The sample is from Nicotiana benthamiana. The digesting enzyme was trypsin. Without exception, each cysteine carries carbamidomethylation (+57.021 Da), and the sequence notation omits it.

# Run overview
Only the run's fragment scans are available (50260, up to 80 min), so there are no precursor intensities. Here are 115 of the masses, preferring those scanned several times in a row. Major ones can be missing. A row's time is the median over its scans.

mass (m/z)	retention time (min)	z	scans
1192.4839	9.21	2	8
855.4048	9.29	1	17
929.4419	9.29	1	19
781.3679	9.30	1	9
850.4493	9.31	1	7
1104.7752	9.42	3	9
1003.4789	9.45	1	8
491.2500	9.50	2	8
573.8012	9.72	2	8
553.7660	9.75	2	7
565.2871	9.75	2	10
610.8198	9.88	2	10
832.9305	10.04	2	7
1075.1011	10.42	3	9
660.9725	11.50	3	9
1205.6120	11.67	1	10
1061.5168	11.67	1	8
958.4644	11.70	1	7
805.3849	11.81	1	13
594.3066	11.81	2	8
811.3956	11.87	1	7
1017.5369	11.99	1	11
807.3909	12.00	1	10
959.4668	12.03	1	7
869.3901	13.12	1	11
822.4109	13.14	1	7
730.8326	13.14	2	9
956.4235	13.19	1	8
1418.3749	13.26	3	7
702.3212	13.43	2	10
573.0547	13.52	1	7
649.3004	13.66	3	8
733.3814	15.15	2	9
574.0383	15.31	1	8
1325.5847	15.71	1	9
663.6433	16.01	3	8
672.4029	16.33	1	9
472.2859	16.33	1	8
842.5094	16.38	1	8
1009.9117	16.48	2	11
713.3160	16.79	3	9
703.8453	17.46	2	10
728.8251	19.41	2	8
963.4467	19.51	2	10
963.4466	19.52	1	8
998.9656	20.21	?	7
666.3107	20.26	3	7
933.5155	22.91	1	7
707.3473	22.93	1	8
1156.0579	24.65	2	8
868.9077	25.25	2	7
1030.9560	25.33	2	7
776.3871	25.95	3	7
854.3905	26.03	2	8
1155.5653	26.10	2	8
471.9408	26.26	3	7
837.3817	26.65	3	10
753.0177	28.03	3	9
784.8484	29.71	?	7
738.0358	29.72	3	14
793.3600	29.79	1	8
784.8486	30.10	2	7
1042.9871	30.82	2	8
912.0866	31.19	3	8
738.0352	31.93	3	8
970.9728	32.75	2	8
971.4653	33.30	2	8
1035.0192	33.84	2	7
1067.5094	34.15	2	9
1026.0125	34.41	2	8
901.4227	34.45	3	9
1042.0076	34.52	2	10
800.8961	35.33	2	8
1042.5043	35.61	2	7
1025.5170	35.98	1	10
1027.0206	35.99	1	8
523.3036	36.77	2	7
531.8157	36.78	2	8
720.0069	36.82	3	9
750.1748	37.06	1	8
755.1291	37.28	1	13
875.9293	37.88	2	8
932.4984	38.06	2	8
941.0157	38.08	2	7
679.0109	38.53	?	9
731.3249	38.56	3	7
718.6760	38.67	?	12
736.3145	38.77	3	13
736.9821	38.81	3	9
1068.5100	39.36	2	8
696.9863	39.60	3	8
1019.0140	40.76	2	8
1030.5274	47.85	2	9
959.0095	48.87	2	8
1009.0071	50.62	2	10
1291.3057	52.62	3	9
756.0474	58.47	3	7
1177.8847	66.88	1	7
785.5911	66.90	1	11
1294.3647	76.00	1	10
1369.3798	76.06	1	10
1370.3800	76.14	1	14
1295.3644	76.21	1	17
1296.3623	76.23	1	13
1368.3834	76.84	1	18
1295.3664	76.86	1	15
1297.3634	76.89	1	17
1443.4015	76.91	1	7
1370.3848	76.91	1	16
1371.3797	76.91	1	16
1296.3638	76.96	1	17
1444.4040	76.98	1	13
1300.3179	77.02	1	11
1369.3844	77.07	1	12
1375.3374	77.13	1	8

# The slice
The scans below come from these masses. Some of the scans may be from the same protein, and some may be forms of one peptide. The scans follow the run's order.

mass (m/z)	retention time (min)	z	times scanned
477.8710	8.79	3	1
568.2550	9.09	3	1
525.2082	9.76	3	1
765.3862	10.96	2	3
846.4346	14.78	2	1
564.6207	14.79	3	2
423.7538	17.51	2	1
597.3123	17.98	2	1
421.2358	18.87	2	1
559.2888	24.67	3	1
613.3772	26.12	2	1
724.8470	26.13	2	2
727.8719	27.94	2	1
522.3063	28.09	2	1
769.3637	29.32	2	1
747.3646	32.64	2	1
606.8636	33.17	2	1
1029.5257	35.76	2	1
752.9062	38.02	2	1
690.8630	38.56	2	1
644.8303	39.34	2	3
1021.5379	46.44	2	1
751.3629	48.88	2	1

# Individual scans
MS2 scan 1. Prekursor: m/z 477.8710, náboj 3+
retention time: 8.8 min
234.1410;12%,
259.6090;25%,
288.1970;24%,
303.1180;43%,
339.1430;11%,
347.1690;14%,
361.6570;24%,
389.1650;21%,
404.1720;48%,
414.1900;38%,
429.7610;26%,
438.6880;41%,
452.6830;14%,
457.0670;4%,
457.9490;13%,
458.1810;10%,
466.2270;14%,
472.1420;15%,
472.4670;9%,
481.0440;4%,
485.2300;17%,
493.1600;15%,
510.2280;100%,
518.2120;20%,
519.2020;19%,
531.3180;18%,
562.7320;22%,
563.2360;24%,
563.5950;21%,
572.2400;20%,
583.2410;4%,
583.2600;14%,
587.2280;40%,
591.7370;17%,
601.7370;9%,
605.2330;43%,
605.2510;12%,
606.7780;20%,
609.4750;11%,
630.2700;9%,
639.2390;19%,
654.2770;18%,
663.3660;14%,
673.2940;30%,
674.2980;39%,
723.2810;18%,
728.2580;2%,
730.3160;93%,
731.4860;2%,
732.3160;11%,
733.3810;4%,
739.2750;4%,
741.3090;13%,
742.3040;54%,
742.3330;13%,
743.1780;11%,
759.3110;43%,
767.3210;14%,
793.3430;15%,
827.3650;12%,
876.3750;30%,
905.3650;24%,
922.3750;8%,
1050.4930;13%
Candidate sequences:
- EHHNSPGYYDGR (75%)
Peak identities: 510.23 (y4), 730.32 (y6), 742.30 (b7-NH3), 404.17 (b3), 759.31 (b7), 587.23 (b5-H2O), 414.19 (y7++), 673.29 (y5), 259.61 (b4++), 905.37 (b8-NH3), 389.17 (int HHN), 518.21 (b4), 591.74 (b10-H2O++), 583.26 (y10++), 347.17 (y3), 452.68 (b8-H2O++), 741.31 (b7-H2O), 605.25 (b5), 827.37 (y7), 339.14 (int HNS), 922.38 (b8)

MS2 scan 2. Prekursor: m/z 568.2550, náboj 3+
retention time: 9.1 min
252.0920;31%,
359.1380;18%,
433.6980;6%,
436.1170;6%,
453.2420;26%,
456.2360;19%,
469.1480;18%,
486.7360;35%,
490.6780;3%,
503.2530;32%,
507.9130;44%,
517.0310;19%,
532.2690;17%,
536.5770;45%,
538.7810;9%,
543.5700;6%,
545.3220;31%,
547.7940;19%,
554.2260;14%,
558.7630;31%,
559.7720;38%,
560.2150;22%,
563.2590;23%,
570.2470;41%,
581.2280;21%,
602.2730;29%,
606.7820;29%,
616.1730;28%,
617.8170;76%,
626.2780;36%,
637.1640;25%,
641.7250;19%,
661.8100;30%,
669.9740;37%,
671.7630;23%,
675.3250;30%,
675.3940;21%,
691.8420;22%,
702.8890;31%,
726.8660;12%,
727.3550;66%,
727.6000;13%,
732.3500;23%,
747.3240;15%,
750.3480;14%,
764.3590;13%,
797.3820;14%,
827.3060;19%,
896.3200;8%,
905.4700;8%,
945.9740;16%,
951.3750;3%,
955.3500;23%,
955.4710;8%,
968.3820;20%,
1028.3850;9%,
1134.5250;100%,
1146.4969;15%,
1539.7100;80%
Candidate sequences: not identified

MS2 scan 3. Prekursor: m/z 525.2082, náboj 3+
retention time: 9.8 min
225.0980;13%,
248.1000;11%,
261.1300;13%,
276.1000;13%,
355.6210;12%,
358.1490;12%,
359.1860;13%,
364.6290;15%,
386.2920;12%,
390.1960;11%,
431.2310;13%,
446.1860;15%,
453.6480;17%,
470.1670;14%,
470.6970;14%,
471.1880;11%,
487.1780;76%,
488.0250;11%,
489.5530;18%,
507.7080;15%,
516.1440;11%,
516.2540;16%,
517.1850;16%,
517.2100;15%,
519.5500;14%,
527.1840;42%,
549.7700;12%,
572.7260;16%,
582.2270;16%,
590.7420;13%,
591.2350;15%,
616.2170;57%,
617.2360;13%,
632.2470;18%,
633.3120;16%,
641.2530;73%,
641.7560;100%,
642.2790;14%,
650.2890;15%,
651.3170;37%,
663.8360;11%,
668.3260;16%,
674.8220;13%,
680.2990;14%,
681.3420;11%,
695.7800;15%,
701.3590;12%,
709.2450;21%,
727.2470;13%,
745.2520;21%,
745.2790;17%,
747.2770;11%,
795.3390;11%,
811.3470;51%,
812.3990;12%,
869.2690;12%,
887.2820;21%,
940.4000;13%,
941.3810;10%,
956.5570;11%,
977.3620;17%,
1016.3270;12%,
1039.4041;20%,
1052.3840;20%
Candidate sequences:
- EYTKFCEEEDSH (85%)
Source protein: Glycine cleavage system H protein (LOC104248742, A0A1U7YX88, Nicotiana sylvestris)
Peak identities: 641.76 (y10++ iso1), 487.18 (y4), 641.25 (y10++), 616.22 (y5), 811.35 (b6-H2O), 651.32 (b5-H2O), 745.25 (y6), 887.28 (y7-H2O), 632.25 (y10-H2O++), 582.23 (y9-NH3++), 470.70 (b7-H2O++), 225.10 (y2-H2O), 590.74 (y9++), 727.25 (y6-H2O), 940.40 (b7-H2O), 471.19 (b7-NH3++), 941.38 (b7-NH3)

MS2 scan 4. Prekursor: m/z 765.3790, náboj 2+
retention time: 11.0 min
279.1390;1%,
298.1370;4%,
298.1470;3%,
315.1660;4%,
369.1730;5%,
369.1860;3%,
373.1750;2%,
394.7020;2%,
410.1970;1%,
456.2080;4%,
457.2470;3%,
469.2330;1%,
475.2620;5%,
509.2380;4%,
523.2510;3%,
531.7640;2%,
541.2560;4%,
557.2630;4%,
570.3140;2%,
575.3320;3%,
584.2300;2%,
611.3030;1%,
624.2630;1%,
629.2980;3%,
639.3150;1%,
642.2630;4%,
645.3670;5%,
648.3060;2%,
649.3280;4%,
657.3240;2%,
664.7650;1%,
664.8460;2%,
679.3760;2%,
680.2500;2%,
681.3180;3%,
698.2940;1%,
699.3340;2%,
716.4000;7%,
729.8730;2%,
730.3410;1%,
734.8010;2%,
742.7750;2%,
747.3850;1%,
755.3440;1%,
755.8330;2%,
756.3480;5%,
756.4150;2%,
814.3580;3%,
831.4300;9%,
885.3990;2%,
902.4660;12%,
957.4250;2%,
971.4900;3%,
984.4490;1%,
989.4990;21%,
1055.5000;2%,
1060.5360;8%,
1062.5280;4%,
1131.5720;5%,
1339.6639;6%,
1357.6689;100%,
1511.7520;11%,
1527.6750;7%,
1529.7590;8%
Candidate sequences:
- ATPEAASADAAVQTAR (99%)
Source protein: Exocyst complex component Sec8 (LOC104235708, A0A1U7XLJ3, Nicotiana sylvestris)
Peak identities: 1357.67 (y14), 989.50 (y10), 902.47 (y9), 831.43 (y8), 1529.76 (precursor), 1060.54 (y11), 716.40 (y7), 1339.66 (y14-H2O), 1131.57 (y12), 475.26 (y4), 645.37 (y6), 541.26 (b6), 298.14 (int PEA), 456.21 (int PEAAS), 814.36 (b9), 681.32 (b8-H2O), 523.25 (b6-H2O), 457.25 (y4-H2O), 971.49 (y10-H2O), 699.33 (b8), 885.40 (b10), 1055.50 (b12)

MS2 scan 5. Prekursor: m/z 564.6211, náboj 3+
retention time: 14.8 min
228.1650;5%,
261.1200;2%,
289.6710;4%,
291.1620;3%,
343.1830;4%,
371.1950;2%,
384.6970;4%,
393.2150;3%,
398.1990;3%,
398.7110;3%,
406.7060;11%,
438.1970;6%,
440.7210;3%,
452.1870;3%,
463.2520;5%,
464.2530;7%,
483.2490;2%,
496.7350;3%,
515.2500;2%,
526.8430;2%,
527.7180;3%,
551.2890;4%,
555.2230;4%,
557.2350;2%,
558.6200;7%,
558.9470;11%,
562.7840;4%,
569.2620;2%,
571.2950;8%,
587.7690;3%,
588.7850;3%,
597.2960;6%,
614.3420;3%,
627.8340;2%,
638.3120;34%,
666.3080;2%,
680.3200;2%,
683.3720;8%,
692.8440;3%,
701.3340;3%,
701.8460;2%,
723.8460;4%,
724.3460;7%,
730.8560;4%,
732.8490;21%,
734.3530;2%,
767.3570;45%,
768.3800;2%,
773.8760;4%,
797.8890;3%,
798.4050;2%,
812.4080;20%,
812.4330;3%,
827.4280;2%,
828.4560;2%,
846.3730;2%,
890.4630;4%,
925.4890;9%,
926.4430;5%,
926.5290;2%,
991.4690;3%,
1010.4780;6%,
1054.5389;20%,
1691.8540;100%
Candidate sequences:
- VKPSSPSELESLM(+15.99)GSK (99%)
Source protein: Glycine cleavage system H protein (LOC104248742, A0A1U7YX88, Nicotiana sylvestris)
Peak identities: 1691.85 (precursor), 767.36 (y7), 638.31 (y6), 732.85 (y14++), 812.41 (b8), 1054.54 (b10), 406.71 (b8++), 558.95 (precursor-NH3+++), 925.49 (b9), 571.30 (b11++), 683.37 (b7), 724.35 (y14-NH3++), 558.62 (precursor-H2O+++), 438.20 (y4), 597.30 (y11++), 463.25 (b9++), 723.85 (y14-H2O++), 562.78 (b11-NH3++), 551.29 (y5), 289.67 (b6-H2O++), 440.72 (y8++), 291.16 (y3), 496.74 (y9-NH3++), 398.20 (b8-NH3++), 588.79 (y11-NH3++), 991.47 (y9-H2O), 692.84 (b13-NH3++), 627.83 (b12++)

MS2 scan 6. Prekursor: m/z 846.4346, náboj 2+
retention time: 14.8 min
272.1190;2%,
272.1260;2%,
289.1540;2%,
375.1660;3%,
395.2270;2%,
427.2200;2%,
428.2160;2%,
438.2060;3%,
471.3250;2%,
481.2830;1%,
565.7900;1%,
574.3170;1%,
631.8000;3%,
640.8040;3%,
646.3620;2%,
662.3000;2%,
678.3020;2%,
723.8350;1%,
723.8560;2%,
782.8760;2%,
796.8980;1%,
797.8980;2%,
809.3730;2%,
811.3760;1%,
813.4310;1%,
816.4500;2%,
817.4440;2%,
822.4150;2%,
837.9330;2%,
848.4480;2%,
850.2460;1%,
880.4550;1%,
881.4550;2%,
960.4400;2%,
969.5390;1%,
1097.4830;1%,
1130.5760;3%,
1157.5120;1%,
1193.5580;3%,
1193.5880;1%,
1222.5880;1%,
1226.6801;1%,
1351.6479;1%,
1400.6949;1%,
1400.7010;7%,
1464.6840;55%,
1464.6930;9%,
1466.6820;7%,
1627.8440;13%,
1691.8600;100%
Candidate sequences:
- VKPSSPSELESLM(+15.99)GSK (90%)
Source protein: Glycine cleavage system H protein (LOC104248742, A0A1U7YX88, Nicotiana sylvestris)
Peak identities: 1691.86 (precursor), 1464.69 (y14), 631.80 (y12-H2O++), 1193.56 (y11), 438.21 (y4), 640.80 (y12++), 837.93 (precursor-NH3++), 395.23 (b4-NH3), 816.45 (y8-CH4SO), 481.28 (b5-H2O), 880.46 (y8), 1400.69 (y14-CH4SO), 574.32 (y6-CH4SO), 723.84 (y14-H2O++), 796.90 (y15++)

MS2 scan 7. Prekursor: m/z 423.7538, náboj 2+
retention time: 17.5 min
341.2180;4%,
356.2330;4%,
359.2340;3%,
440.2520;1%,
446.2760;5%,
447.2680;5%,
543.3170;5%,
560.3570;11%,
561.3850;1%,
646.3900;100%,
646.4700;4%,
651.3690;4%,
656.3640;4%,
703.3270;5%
Candidate sequences:
- LSSLSIAR (45%)
- LSSLSLAR (45%)
Source protein: Bifunctional riboflavin biosynthesis protein RIBA 1, chloroplastic-like (LOC104226676, A0A1U7WEC8, Nicotiana sylvestris)
Peak identities (first sequence): 646.39 (y6), 446.28 (y4), 359.23 (y3)

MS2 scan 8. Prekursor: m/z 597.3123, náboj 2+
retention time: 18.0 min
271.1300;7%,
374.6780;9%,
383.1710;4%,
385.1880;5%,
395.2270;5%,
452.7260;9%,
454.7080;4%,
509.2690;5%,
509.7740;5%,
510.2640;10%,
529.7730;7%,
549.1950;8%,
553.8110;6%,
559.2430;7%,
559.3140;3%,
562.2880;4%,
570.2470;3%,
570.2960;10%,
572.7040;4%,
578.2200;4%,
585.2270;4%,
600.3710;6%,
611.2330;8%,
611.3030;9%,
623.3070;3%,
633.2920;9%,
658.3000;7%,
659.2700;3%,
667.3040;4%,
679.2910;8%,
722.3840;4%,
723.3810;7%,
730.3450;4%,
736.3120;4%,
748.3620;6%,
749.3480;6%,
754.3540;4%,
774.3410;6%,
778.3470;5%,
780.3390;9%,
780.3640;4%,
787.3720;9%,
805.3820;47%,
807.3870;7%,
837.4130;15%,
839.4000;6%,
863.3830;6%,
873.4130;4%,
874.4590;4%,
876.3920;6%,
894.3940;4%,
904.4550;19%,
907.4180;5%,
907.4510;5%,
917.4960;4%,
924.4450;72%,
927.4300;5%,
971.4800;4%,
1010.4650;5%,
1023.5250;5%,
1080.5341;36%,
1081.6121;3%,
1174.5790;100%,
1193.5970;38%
Candidate sequences:
- LGVSDYNNALK (99%)
Source protein: D-ribulose kinase (LOC104222693, A0A1U7WDG6, Nicotiana sylvestris)
Peak identities: 924.45 (y8), 1080.53 (y10), 837.41 (y7), 863.38 (b8), 749.35 (b7), 907.42 (y8-NH3), 722.38 (y6)

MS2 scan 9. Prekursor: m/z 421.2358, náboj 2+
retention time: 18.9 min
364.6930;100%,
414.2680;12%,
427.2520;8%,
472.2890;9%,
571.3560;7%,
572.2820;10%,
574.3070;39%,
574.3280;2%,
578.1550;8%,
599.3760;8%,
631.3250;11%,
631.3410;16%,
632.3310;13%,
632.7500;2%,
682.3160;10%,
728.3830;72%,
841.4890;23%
Candidate sequences:
- LPGWVNR (60%)
Source protein: Uncharacterized protein LOC104248996 (LOC104248996, A0A1U7YY57, Nicotiana sylvestris), if the peptide is right
Peak identities: 364.69 (y6++), 728.38 (y6), 574.31 (y4), 631.33 (y5)

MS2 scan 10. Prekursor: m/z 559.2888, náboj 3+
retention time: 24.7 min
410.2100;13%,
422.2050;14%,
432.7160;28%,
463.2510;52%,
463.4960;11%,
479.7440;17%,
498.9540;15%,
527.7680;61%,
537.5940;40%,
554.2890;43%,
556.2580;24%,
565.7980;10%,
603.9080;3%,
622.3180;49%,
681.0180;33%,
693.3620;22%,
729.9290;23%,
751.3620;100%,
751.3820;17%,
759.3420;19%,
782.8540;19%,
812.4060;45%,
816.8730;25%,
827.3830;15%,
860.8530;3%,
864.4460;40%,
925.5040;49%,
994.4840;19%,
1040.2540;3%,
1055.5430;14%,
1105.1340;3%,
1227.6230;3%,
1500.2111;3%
Against scan 5, the neutral mass is about 16.00 Da lighter. Shared peaks include that scan's b8, b9 and b9++. Shifted by that mass: scan 5's y4 to 422.21, y6 to 622.32, y7 to 751.36.
Candidate sequences:
- VKPSSPSELESLMGSK (90%)
Source protein: Glycine cleavage system H protein (LOC104248742, A0A1U7YX88, Nicotiana sylvestris)
Peak identities: 751.36 (y7), 527.77 (b10++), 463.25 (b9++), 622.32 (y6), 925.50 (b9), 812.41 (b8), 864.45 (y8), 556.26 (int PSELE), 693.36 (b13++), 422.21 (y4)

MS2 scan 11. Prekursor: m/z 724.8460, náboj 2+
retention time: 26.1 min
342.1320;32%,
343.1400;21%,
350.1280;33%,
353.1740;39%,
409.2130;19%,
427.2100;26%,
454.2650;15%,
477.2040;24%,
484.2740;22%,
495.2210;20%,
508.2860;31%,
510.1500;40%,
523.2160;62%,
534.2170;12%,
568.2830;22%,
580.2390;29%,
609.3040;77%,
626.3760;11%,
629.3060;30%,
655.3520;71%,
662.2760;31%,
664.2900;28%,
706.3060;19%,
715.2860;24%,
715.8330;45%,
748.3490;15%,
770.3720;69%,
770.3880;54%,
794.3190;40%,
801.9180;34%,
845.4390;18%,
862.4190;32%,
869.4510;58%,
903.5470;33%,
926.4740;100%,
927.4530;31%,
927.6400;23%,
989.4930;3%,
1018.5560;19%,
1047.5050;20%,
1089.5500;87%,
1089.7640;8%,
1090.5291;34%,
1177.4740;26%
Candidate sequences:
- SGSQYGVDFVAYR (99%)
Source protein: tRNA-intron lyase (LOC107785630, A0A1S3ZDH3, Nicotiana tabacum)
Peak identities: 926.47 (y8), 1089.55 (y9), 609.30 (y10++), 655.35 (y5), 523.22 (b5), 869.45 (y7), 770.39 (y6), 715.83 (precursor-H2O++), 794.32 (b8), 662.28 (b7-NH3), 508.29 (y4), 580.24 (b6), 495.22 (a5), 409.21 (y3)

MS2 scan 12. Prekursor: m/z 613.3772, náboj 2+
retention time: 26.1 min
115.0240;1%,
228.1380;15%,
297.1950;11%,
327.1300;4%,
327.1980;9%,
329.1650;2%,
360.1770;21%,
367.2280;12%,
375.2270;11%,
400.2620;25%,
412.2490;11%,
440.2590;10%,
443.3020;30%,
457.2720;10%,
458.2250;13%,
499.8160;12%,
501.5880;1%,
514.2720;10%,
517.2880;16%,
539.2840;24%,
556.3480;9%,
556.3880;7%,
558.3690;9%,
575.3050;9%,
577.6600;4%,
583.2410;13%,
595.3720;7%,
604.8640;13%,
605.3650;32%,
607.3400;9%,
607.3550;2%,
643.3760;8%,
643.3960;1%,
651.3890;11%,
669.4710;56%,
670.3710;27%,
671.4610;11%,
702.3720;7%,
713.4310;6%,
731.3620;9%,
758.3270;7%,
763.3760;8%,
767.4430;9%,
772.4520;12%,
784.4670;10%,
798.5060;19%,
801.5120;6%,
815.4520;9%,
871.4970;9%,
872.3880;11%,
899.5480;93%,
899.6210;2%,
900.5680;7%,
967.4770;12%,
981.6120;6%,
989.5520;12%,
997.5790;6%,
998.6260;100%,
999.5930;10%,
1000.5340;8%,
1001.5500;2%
Candidate sequences:
- NIVTEILPAKK (99%)
Source protein: Peptide methionine sulfoxide reductase (LOC104235451, A0A1U7XKP6, Nicotiana sylvestris)
Peak identities: 998.63 (y9), 899.55 (y8), 669.47 (y6), 443.30 (y4), 670.37 (b6), 539.28 (b5-H2O), 798.51 (y7), 228.14 (b2), 604.86 (precursor-NH3++), 499.82 (y9++), 556.35 (y10++), 327.20 (b3), 556.39 (y5), 981.61 (y9-NH3)

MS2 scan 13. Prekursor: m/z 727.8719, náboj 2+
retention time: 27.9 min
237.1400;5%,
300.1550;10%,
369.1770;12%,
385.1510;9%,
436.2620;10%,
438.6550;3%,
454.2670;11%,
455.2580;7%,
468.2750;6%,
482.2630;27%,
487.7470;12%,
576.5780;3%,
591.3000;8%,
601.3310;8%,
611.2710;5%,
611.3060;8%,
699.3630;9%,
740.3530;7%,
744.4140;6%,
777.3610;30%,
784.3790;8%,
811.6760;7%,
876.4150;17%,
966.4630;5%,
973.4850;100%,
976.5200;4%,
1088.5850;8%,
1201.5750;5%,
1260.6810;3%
Candidate sequences:
- GPVDIPVGELDESK (99%)
Source protein: Uncharacterized protein LOC104232680 (LOC104232680, A0A1U7WWE5, Nicotiana sylvestris)
Peak identities: 973.49 (y9), 777.36 (y7), 482.26 (b5), 369.18 (b4), 454.27 (a5), 300.16 (int GEL), 699.36 (y13++), 611.31 (int PVGELD), 591.30 (y5)

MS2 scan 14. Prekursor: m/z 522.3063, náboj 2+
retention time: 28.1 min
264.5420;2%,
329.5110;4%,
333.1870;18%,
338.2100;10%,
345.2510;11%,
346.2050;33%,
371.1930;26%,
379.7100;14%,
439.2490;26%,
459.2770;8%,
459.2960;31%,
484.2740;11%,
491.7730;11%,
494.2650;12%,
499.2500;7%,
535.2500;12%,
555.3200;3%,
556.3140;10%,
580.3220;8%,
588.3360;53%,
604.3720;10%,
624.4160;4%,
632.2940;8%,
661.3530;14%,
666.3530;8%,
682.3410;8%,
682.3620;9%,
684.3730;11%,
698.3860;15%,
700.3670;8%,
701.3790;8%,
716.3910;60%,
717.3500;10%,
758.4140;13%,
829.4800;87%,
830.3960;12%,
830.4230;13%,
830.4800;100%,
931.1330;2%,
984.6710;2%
Candidate sequences:
- TLLQELAQK (95%)
Source protein: Double-stranded RNA-binding protein 1 isoform X1 (LOC107768358, A0A1S3XSV8, Nicotiana tabacum)
Peak identities: 829.48 (y7), 716.39 (y6), 588.34 (y5), 346.21 (y3), 459.30 (y4), 439.25 (b4-NH3), 371.19 (int LQE), 698.39 (y6-H2O), 484.27 (int LLQE)

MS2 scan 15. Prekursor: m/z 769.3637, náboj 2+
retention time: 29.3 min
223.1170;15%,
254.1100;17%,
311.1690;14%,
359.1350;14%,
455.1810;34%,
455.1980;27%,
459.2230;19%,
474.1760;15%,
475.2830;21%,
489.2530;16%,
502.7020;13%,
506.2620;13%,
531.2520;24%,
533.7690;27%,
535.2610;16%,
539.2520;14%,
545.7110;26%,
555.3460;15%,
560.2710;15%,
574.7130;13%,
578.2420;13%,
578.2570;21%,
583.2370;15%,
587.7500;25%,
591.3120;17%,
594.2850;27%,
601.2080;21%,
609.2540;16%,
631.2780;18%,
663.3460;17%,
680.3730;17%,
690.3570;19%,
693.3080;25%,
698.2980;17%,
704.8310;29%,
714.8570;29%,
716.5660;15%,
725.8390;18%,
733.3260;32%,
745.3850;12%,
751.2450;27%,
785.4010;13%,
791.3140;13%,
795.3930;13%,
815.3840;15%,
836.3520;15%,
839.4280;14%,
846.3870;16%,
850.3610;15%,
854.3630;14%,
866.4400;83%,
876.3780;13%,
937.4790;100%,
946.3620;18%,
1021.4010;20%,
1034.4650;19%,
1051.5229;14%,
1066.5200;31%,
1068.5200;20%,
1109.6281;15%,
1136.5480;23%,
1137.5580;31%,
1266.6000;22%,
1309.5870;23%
Candidate sequences:
- EVGDAEAADYLWAK (99%)
Source protein: Non-lysosomal glucosylceramidase (LOC104212603, A0A1U7VEG3, Nicotiana sylvestris)
Peak identities: 937.48 (y8), 866.44 (y7), 1066.52 (y9), 1137.56 (y10), 704.83 (y13++), 533.77 (y9++), 1309.59 (y12), 578.26 (int DYLW), 1021.40 (b10), 680.37 (y5), 663.35 (y5-NH3), 583.24 (b6-H2O), 560.27 (y10-H2O++), 795.39 (y6)

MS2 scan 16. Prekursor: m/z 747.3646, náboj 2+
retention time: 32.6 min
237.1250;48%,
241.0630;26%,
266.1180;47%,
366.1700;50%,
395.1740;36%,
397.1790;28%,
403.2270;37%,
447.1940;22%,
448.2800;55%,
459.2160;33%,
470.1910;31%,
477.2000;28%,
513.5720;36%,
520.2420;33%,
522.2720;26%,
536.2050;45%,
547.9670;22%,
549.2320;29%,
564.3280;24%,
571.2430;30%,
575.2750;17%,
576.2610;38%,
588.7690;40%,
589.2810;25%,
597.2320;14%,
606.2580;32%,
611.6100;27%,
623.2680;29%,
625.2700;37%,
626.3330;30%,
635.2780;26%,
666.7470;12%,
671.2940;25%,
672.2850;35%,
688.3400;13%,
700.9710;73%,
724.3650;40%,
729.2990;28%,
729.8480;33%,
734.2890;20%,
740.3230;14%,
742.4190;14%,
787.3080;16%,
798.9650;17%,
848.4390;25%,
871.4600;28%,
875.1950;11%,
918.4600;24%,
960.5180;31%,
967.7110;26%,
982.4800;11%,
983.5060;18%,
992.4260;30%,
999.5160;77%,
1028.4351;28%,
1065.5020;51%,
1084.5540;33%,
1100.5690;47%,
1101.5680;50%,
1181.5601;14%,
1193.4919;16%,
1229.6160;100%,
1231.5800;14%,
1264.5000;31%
Candidate sequences:
- TYETQEFFSTLK (99%)
Source protein: Double-stranded RNA-binding protein 1 isoform X1 (LOC107768358, A0A1S3XSV8, Nicotiana tabacum)
Peak identities: 1229.62 (y10), 999.52 (y8), 448.28 (y4), 366.17 (a3), 1101.57 (y9 iso1), 237.13 (a2), 1100.57 (y9), 623.27 (b5), 871.46 (y7), 1028.44 (b8-H2O), 477.20 (b4-H2O), 742.42 (y6)

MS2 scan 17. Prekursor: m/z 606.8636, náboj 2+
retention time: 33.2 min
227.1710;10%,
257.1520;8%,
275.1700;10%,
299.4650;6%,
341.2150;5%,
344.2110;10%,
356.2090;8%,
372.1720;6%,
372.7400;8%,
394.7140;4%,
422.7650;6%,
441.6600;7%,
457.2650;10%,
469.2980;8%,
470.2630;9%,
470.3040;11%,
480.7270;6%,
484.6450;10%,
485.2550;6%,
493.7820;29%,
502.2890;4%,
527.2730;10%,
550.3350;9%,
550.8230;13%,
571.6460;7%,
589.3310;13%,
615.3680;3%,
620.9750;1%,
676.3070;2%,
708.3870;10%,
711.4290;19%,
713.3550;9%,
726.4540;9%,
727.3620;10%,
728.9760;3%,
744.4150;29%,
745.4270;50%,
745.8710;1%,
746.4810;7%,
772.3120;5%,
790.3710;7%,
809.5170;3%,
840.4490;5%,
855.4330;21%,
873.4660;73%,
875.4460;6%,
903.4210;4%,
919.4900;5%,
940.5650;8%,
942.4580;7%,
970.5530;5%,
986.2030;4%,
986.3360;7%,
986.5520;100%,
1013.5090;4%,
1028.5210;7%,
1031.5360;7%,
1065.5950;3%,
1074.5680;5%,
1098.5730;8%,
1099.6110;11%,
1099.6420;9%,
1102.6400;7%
Candidate sequences:
- LIIEELNLQK (99%)
Source protein: Double-stranded RNA-binding protein 1 isoform X1 (LOC107768358, A0A1S3XSV8, Nicotiana tabacum)
Peak identities: 986.55 (y8), 873.47 (y7), 744.42 (y6), 493.78 (y8++), 711.43 (b6), 227.17 (b2), 275.17 (y2), 470.26 (int ELNL), 1099.64 (y9), 469.30 (b4), 341.22 (int LNL), 502.29 (y4)

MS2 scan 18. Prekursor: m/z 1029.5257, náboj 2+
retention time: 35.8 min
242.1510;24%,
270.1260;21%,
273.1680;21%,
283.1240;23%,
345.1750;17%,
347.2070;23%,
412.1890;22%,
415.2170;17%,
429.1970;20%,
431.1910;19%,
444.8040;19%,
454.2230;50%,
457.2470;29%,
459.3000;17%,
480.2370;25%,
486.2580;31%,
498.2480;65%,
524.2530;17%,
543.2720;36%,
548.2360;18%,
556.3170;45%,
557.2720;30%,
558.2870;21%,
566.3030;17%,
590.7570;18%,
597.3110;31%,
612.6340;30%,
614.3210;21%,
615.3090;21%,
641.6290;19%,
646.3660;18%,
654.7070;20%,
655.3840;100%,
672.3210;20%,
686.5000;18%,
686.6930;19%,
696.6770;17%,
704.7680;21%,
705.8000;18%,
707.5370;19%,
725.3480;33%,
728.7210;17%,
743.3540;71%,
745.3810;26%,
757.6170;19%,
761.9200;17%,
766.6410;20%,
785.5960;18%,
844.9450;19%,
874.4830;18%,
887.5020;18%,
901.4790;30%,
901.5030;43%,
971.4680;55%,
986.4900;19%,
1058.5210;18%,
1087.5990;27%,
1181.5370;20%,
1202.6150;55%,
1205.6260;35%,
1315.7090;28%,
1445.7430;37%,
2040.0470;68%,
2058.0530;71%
Candidate sequences:
- AGELTAAELDSVM(+15.99)VVVANPR (98%)
Source protein: 40S ribosomal protein S18-like (LOC104232707, A0A1U7XCT8, Nicotiana sylvestris)
Peak identities: 655.38 (y6), 743.35 (b8), 2058.05 (precursor), 1202.62 (y11), 971.47 (b10), 454.22 (b5-H2O), 556.32 (y5), 901.50 (y8), 543.27 (b6), 725.35 (b8-H2O), 457.25 (y4), 1315.71 (y12), 1087.60 (y10), 614.32 (b7), 429.20 (int AELD), 1058.52 (b11), 415.22 (int ELTA)

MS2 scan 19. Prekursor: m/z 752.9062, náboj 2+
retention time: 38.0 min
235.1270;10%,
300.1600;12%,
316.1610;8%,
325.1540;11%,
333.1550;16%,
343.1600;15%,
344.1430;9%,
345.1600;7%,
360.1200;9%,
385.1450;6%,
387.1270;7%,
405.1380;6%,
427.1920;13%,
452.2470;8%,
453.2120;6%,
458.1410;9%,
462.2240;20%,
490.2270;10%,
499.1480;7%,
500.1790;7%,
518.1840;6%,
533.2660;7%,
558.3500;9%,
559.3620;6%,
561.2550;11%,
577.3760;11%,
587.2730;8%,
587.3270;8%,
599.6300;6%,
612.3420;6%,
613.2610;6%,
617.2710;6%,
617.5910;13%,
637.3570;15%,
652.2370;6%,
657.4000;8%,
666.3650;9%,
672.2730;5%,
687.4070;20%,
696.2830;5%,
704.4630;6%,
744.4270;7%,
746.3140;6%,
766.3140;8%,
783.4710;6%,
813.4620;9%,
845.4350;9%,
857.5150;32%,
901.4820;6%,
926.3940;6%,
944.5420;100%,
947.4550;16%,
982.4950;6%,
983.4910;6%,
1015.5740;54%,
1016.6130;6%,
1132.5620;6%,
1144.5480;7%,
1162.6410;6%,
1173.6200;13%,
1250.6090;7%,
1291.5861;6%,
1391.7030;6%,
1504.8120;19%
Candidate sequences:
- LDNFASGLELIGQK (99%)
Source protein: Protein RIC1 homolog (LOC104246483, A0A1U7Y903, Nicotiana sylvestris)
Peak identities: 944.54 (y9), 1015.57 (y10), 857.52 (y8), 687.41 (y6), 947.46 (b9), 333.16 (int NFA), 343.16 (b3), 1173.62 (b11), 325.15 (b3-H2O), 490.23 (b4), 558.35 (y5), 783.47 (y7-NH3), 1391.70 (y13), 1162.64 (y11)

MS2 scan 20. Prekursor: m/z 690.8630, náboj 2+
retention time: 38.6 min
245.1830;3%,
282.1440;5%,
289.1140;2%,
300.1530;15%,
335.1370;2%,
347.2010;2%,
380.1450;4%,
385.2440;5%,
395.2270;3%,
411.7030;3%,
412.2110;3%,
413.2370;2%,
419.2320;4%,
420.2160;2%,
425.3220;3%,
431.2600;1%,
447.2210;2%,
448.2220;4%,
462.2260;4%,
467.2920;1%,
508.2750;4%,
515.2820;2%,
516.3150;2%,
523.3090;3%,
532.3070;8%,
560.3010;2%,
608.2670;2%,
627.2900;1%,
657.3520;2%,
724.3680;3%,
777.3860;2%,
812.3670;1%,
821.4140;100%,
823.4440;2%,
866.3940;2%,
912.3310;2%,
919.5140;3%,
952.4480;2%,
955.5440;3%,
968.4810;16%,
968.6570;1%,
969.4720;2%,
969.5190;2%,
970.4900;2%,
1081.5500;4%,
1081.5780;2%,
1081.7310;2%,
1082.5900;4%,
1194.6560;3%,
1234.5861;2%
Candidate sequences:
- EGLLFPVYDTAR (99%)
Source protein: Double-stranded RNA-binding protein 1 isoform X1 (LOC107768358, A0A1S3XSV8, Nicotiana tabacum)
Peak identities: 821.41 (y7), 968.48 (y8), 300.15 (b3), 532.31 (a5), 385.24 (a4), 282.14 (b3-H2O), 462.23 (y4), 380.15 (int YDT), 724.37 (y6), 395.23 (b4-H2O), 1194.66 (y10), 347.20 (y3), 560.30 (b5), 608.27 (y5-NH3), 657.35 (b6), 1081.58 (y9), 413.24 (b4), 431.26 (int GLLF)

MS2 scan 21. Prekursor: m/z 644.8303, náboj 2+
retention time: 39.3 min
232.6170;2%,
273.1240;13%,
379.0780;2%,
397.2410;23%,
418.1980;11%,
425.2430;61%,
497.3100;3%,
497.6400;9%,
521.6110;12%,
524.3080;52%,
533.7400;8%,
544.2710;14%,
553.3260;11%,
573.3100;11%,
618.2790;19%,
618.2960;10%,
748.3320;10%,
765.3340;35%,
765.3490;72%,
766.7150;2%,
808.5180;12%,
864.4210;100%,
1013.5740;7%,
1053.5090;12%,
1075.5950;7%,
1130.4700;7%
Candidate sequences:
- (-17.03)-QLTVVFAEENR (90%)
Source protein: Serine/arginine-rich SC35-like splicing factor SCL30A (LOC104238643, A0A1U7XKE7, Nicotiana sylvestris)
Peak identities: 864.42 (y7), 765.35 (y6), 425.24 (b4), 524.31 (b5), 397.24 (a4), 618.28 (y5), 418.20 (y3), 748.33 (y6-NH3)

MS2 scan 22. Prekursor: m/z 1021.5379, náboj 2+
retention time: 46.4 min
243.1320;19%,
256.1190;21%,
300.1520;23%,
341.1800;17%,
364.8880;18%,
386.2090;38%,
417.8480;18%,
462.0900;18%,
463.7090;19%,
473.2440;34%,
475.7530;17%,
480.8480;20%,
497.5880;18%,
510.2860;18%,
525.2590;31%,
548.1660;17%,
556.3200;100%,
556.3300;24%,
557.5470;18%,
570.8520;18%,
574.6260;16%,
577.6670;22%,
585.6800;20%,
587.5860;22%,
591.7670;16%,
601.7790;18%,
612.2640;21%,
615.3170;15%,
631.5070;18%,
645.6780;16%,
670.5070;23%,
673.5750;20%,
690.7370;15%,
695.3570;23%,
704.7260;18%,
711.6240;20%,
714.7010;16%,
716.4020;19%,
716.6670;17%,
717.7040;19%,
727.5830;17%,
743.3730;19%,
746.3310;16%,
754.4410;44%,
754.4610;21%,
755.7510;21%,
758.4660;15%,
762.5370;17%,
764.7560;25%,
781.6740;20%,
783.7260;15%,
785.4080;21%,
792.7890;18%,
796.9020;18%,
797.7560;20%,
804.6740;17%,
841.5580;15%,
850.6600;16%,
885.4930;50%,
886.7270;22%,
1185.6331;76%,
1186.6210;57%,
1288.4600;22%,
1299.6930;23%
Candidate sequences:
- AGELTAAELDSVMVVVANPR (90%)
Source protein: 40S ribosomal protein S18-like (LOC104232707, A0A1U7XCT8, Nicotiana sylvestris)
Peak identities: 556.32 (y5), 1186.62 (y11), 885.49 (y8), 386.21 (y3), 525.26 (b6-H2O), 300.15 (int GEL), 1299.69 (y12), 754.46 (y7)

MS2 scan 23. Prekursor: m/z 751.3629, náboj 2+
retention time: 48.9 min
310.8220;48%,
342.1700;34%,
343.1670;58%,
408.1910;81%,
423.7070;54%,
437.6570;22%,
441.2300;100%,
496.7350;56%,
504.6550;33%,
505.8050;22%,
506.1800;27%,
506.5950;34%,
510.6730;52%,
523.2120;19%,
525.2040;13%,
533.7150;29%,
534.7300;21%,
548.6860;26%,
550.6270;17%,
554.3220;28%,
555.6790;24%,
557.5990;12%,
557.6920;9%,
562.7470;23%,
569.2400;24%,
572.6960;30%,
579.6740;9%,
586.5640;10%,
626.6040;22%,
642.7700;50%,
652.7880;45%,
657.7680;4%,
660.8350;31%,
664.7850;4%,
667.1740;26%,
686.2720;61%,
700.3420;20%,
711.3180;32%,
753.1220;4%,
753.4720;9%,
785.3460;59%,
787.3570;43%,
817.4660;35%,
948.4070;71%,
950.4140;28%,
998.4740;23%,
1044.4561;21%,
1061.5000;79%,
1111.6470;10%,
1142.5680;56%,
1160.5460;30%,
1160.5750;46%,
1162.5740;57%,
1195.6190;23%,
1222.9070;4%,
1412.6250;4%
Candidate sequences:
- (+42.01)-AEVVLYVYDM(+15.99)NK (99%)
Source protein: Uncharacterized protein LOC104248996 (LOC104248996, A0A1U7YY57, Nicotiana sylvestris)
Peak identities: 441.23 (b4), 408.19 (y3), 1061.50 (y8), 948.41 (y7), 686.27 (y5), 785.35 (y6), 1142.57 (y9-H2O), 1160.58 (y9), 342.17 (b3), 554.32 (b5), 1044.46 (y8-NH3), 523.21 (y4), 525.20 (int VYDM(+15.99))

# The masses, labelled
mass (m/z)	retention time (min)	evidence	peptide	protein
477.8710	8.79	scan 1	EHHNSPGYYDGR (uncertain)	-
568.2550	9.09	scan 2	no label	-
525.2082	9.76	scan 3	EYTKFCEEEDSH	Glycine cleavage system H protein (A0A1U7YX88)
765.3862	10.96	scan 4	ATPEAASADAAVQTAR	Exocyst complex component Sec8 (A0A1U7XLJ3)
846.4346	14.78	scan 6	VKPSSPSELESLM(+15.99)GSK	Glycine cleavage system H protein (A0A1U7YX88)
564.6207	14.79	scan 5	VKPSSPSELESLM(+15.99)GSK	Glycine cleavage system H protein (A0A1U7YX88)
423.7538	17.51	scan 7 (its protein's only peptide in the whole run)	LSSLSIAR (I or L uncertain)	Bifunctional riboflavin biosynthesis protein RIBA 1, chloroplastic-like (A0A1U7WEC8) (rests on one peptide)
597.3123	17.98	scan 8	LGVSDYNNALK	D-ribulose kinase (A0A1U7WDG6)
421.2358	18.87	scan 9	LPGWVNR (uncertain)	Uncharacterized protein LOC104248996 (A0A1U7YY57), if the peptide is right
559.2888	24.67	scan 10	VKPSSPSELESLMGSK	Glycine cleavage system H protein (A0A1U7YX88)
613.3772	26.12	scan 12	NIVTEILPAKK	Peptide methionine sulfoxide reductase (A0A1U7XKP6)
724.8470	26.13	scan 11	SGSQYGVDFVAYR	tRNA-intron lyase (A0A1S3ZDH3)
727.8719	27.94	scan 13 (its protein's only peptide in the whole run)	GPVDIPVGELDESK	Uncharacterized protein LOC104232680 (A0A1U7WWE5) (rests on one peptide)
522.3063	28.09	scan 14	TLLQELAQK	Double-stranded RNA-binding protein 1 isoform X1 (A0A1S3XSV8)
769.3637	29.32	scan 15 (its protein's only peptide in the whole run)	EVGDAEAADYLWAK	Non-lysosomal glucosylceramidase (A0A1U7VEG3) (rests on one peptide)
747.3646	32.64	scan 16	TYETQEFFSTLK	Double-stranded RNA-binding protein 1 isoform X1 (A0A1S3XSV8)
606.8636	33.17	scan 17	LIIEELNLQK	Double-stranded RNA-binding protein 1 isoform X1 (A0A1S3XSV8)
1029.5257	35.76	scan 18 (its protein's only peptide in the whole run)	AGELTAAELDSVM(+15.99)VVVANPR	40S ribosomal protein S18-like (A0A1U7XCT8) (rests on one peptide)
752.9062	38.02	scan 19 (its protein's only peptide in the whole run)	LDNFASGLELIGQK	Protein RIC1 homolog (A0A1U7Y903) (rests on one peptide)
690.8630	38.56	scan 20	EGLLFPVYDTAR	Double-stranded RNA-binding protein 1 isoform X1 (A0A1S3XSV8)
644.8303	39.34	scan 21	(-17.03)-QLTVVFAEENR	Serine/arginine-rich SC35-like splicing factor SCL30A (A0A1U7XKE7)
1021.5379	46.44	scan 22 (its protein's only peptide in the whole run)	AGELTAAELDSVMVVVANPR	40S ribosomal protein S18-like (A0A1U7XCT8) (rests on one peptide)
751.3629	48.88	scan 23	(+42.01)-AEVVLYVYDM(+15.99)NK	Uncharacterized protein LOC104248996 (A0A1U7YY57)

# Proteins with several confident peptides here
- Scans 3, 5, 6 and 10: 2 peptides of Glycine cleavage system H protein (LOC104248742, A0A1U7YX88, Nicotiana sylvestris). These scans cover residues 135-162 of its 162 residues.
- Scans 14, 16, 17 and 20: 4 peptides of Double-stranded RNA-binding protein 1 isoform X1 (LOC107768358, A0A1S3XSV8, Nicotiana tabacum). These scans cover residues 197-208, 236-256 and 391-400 of its 506 residues.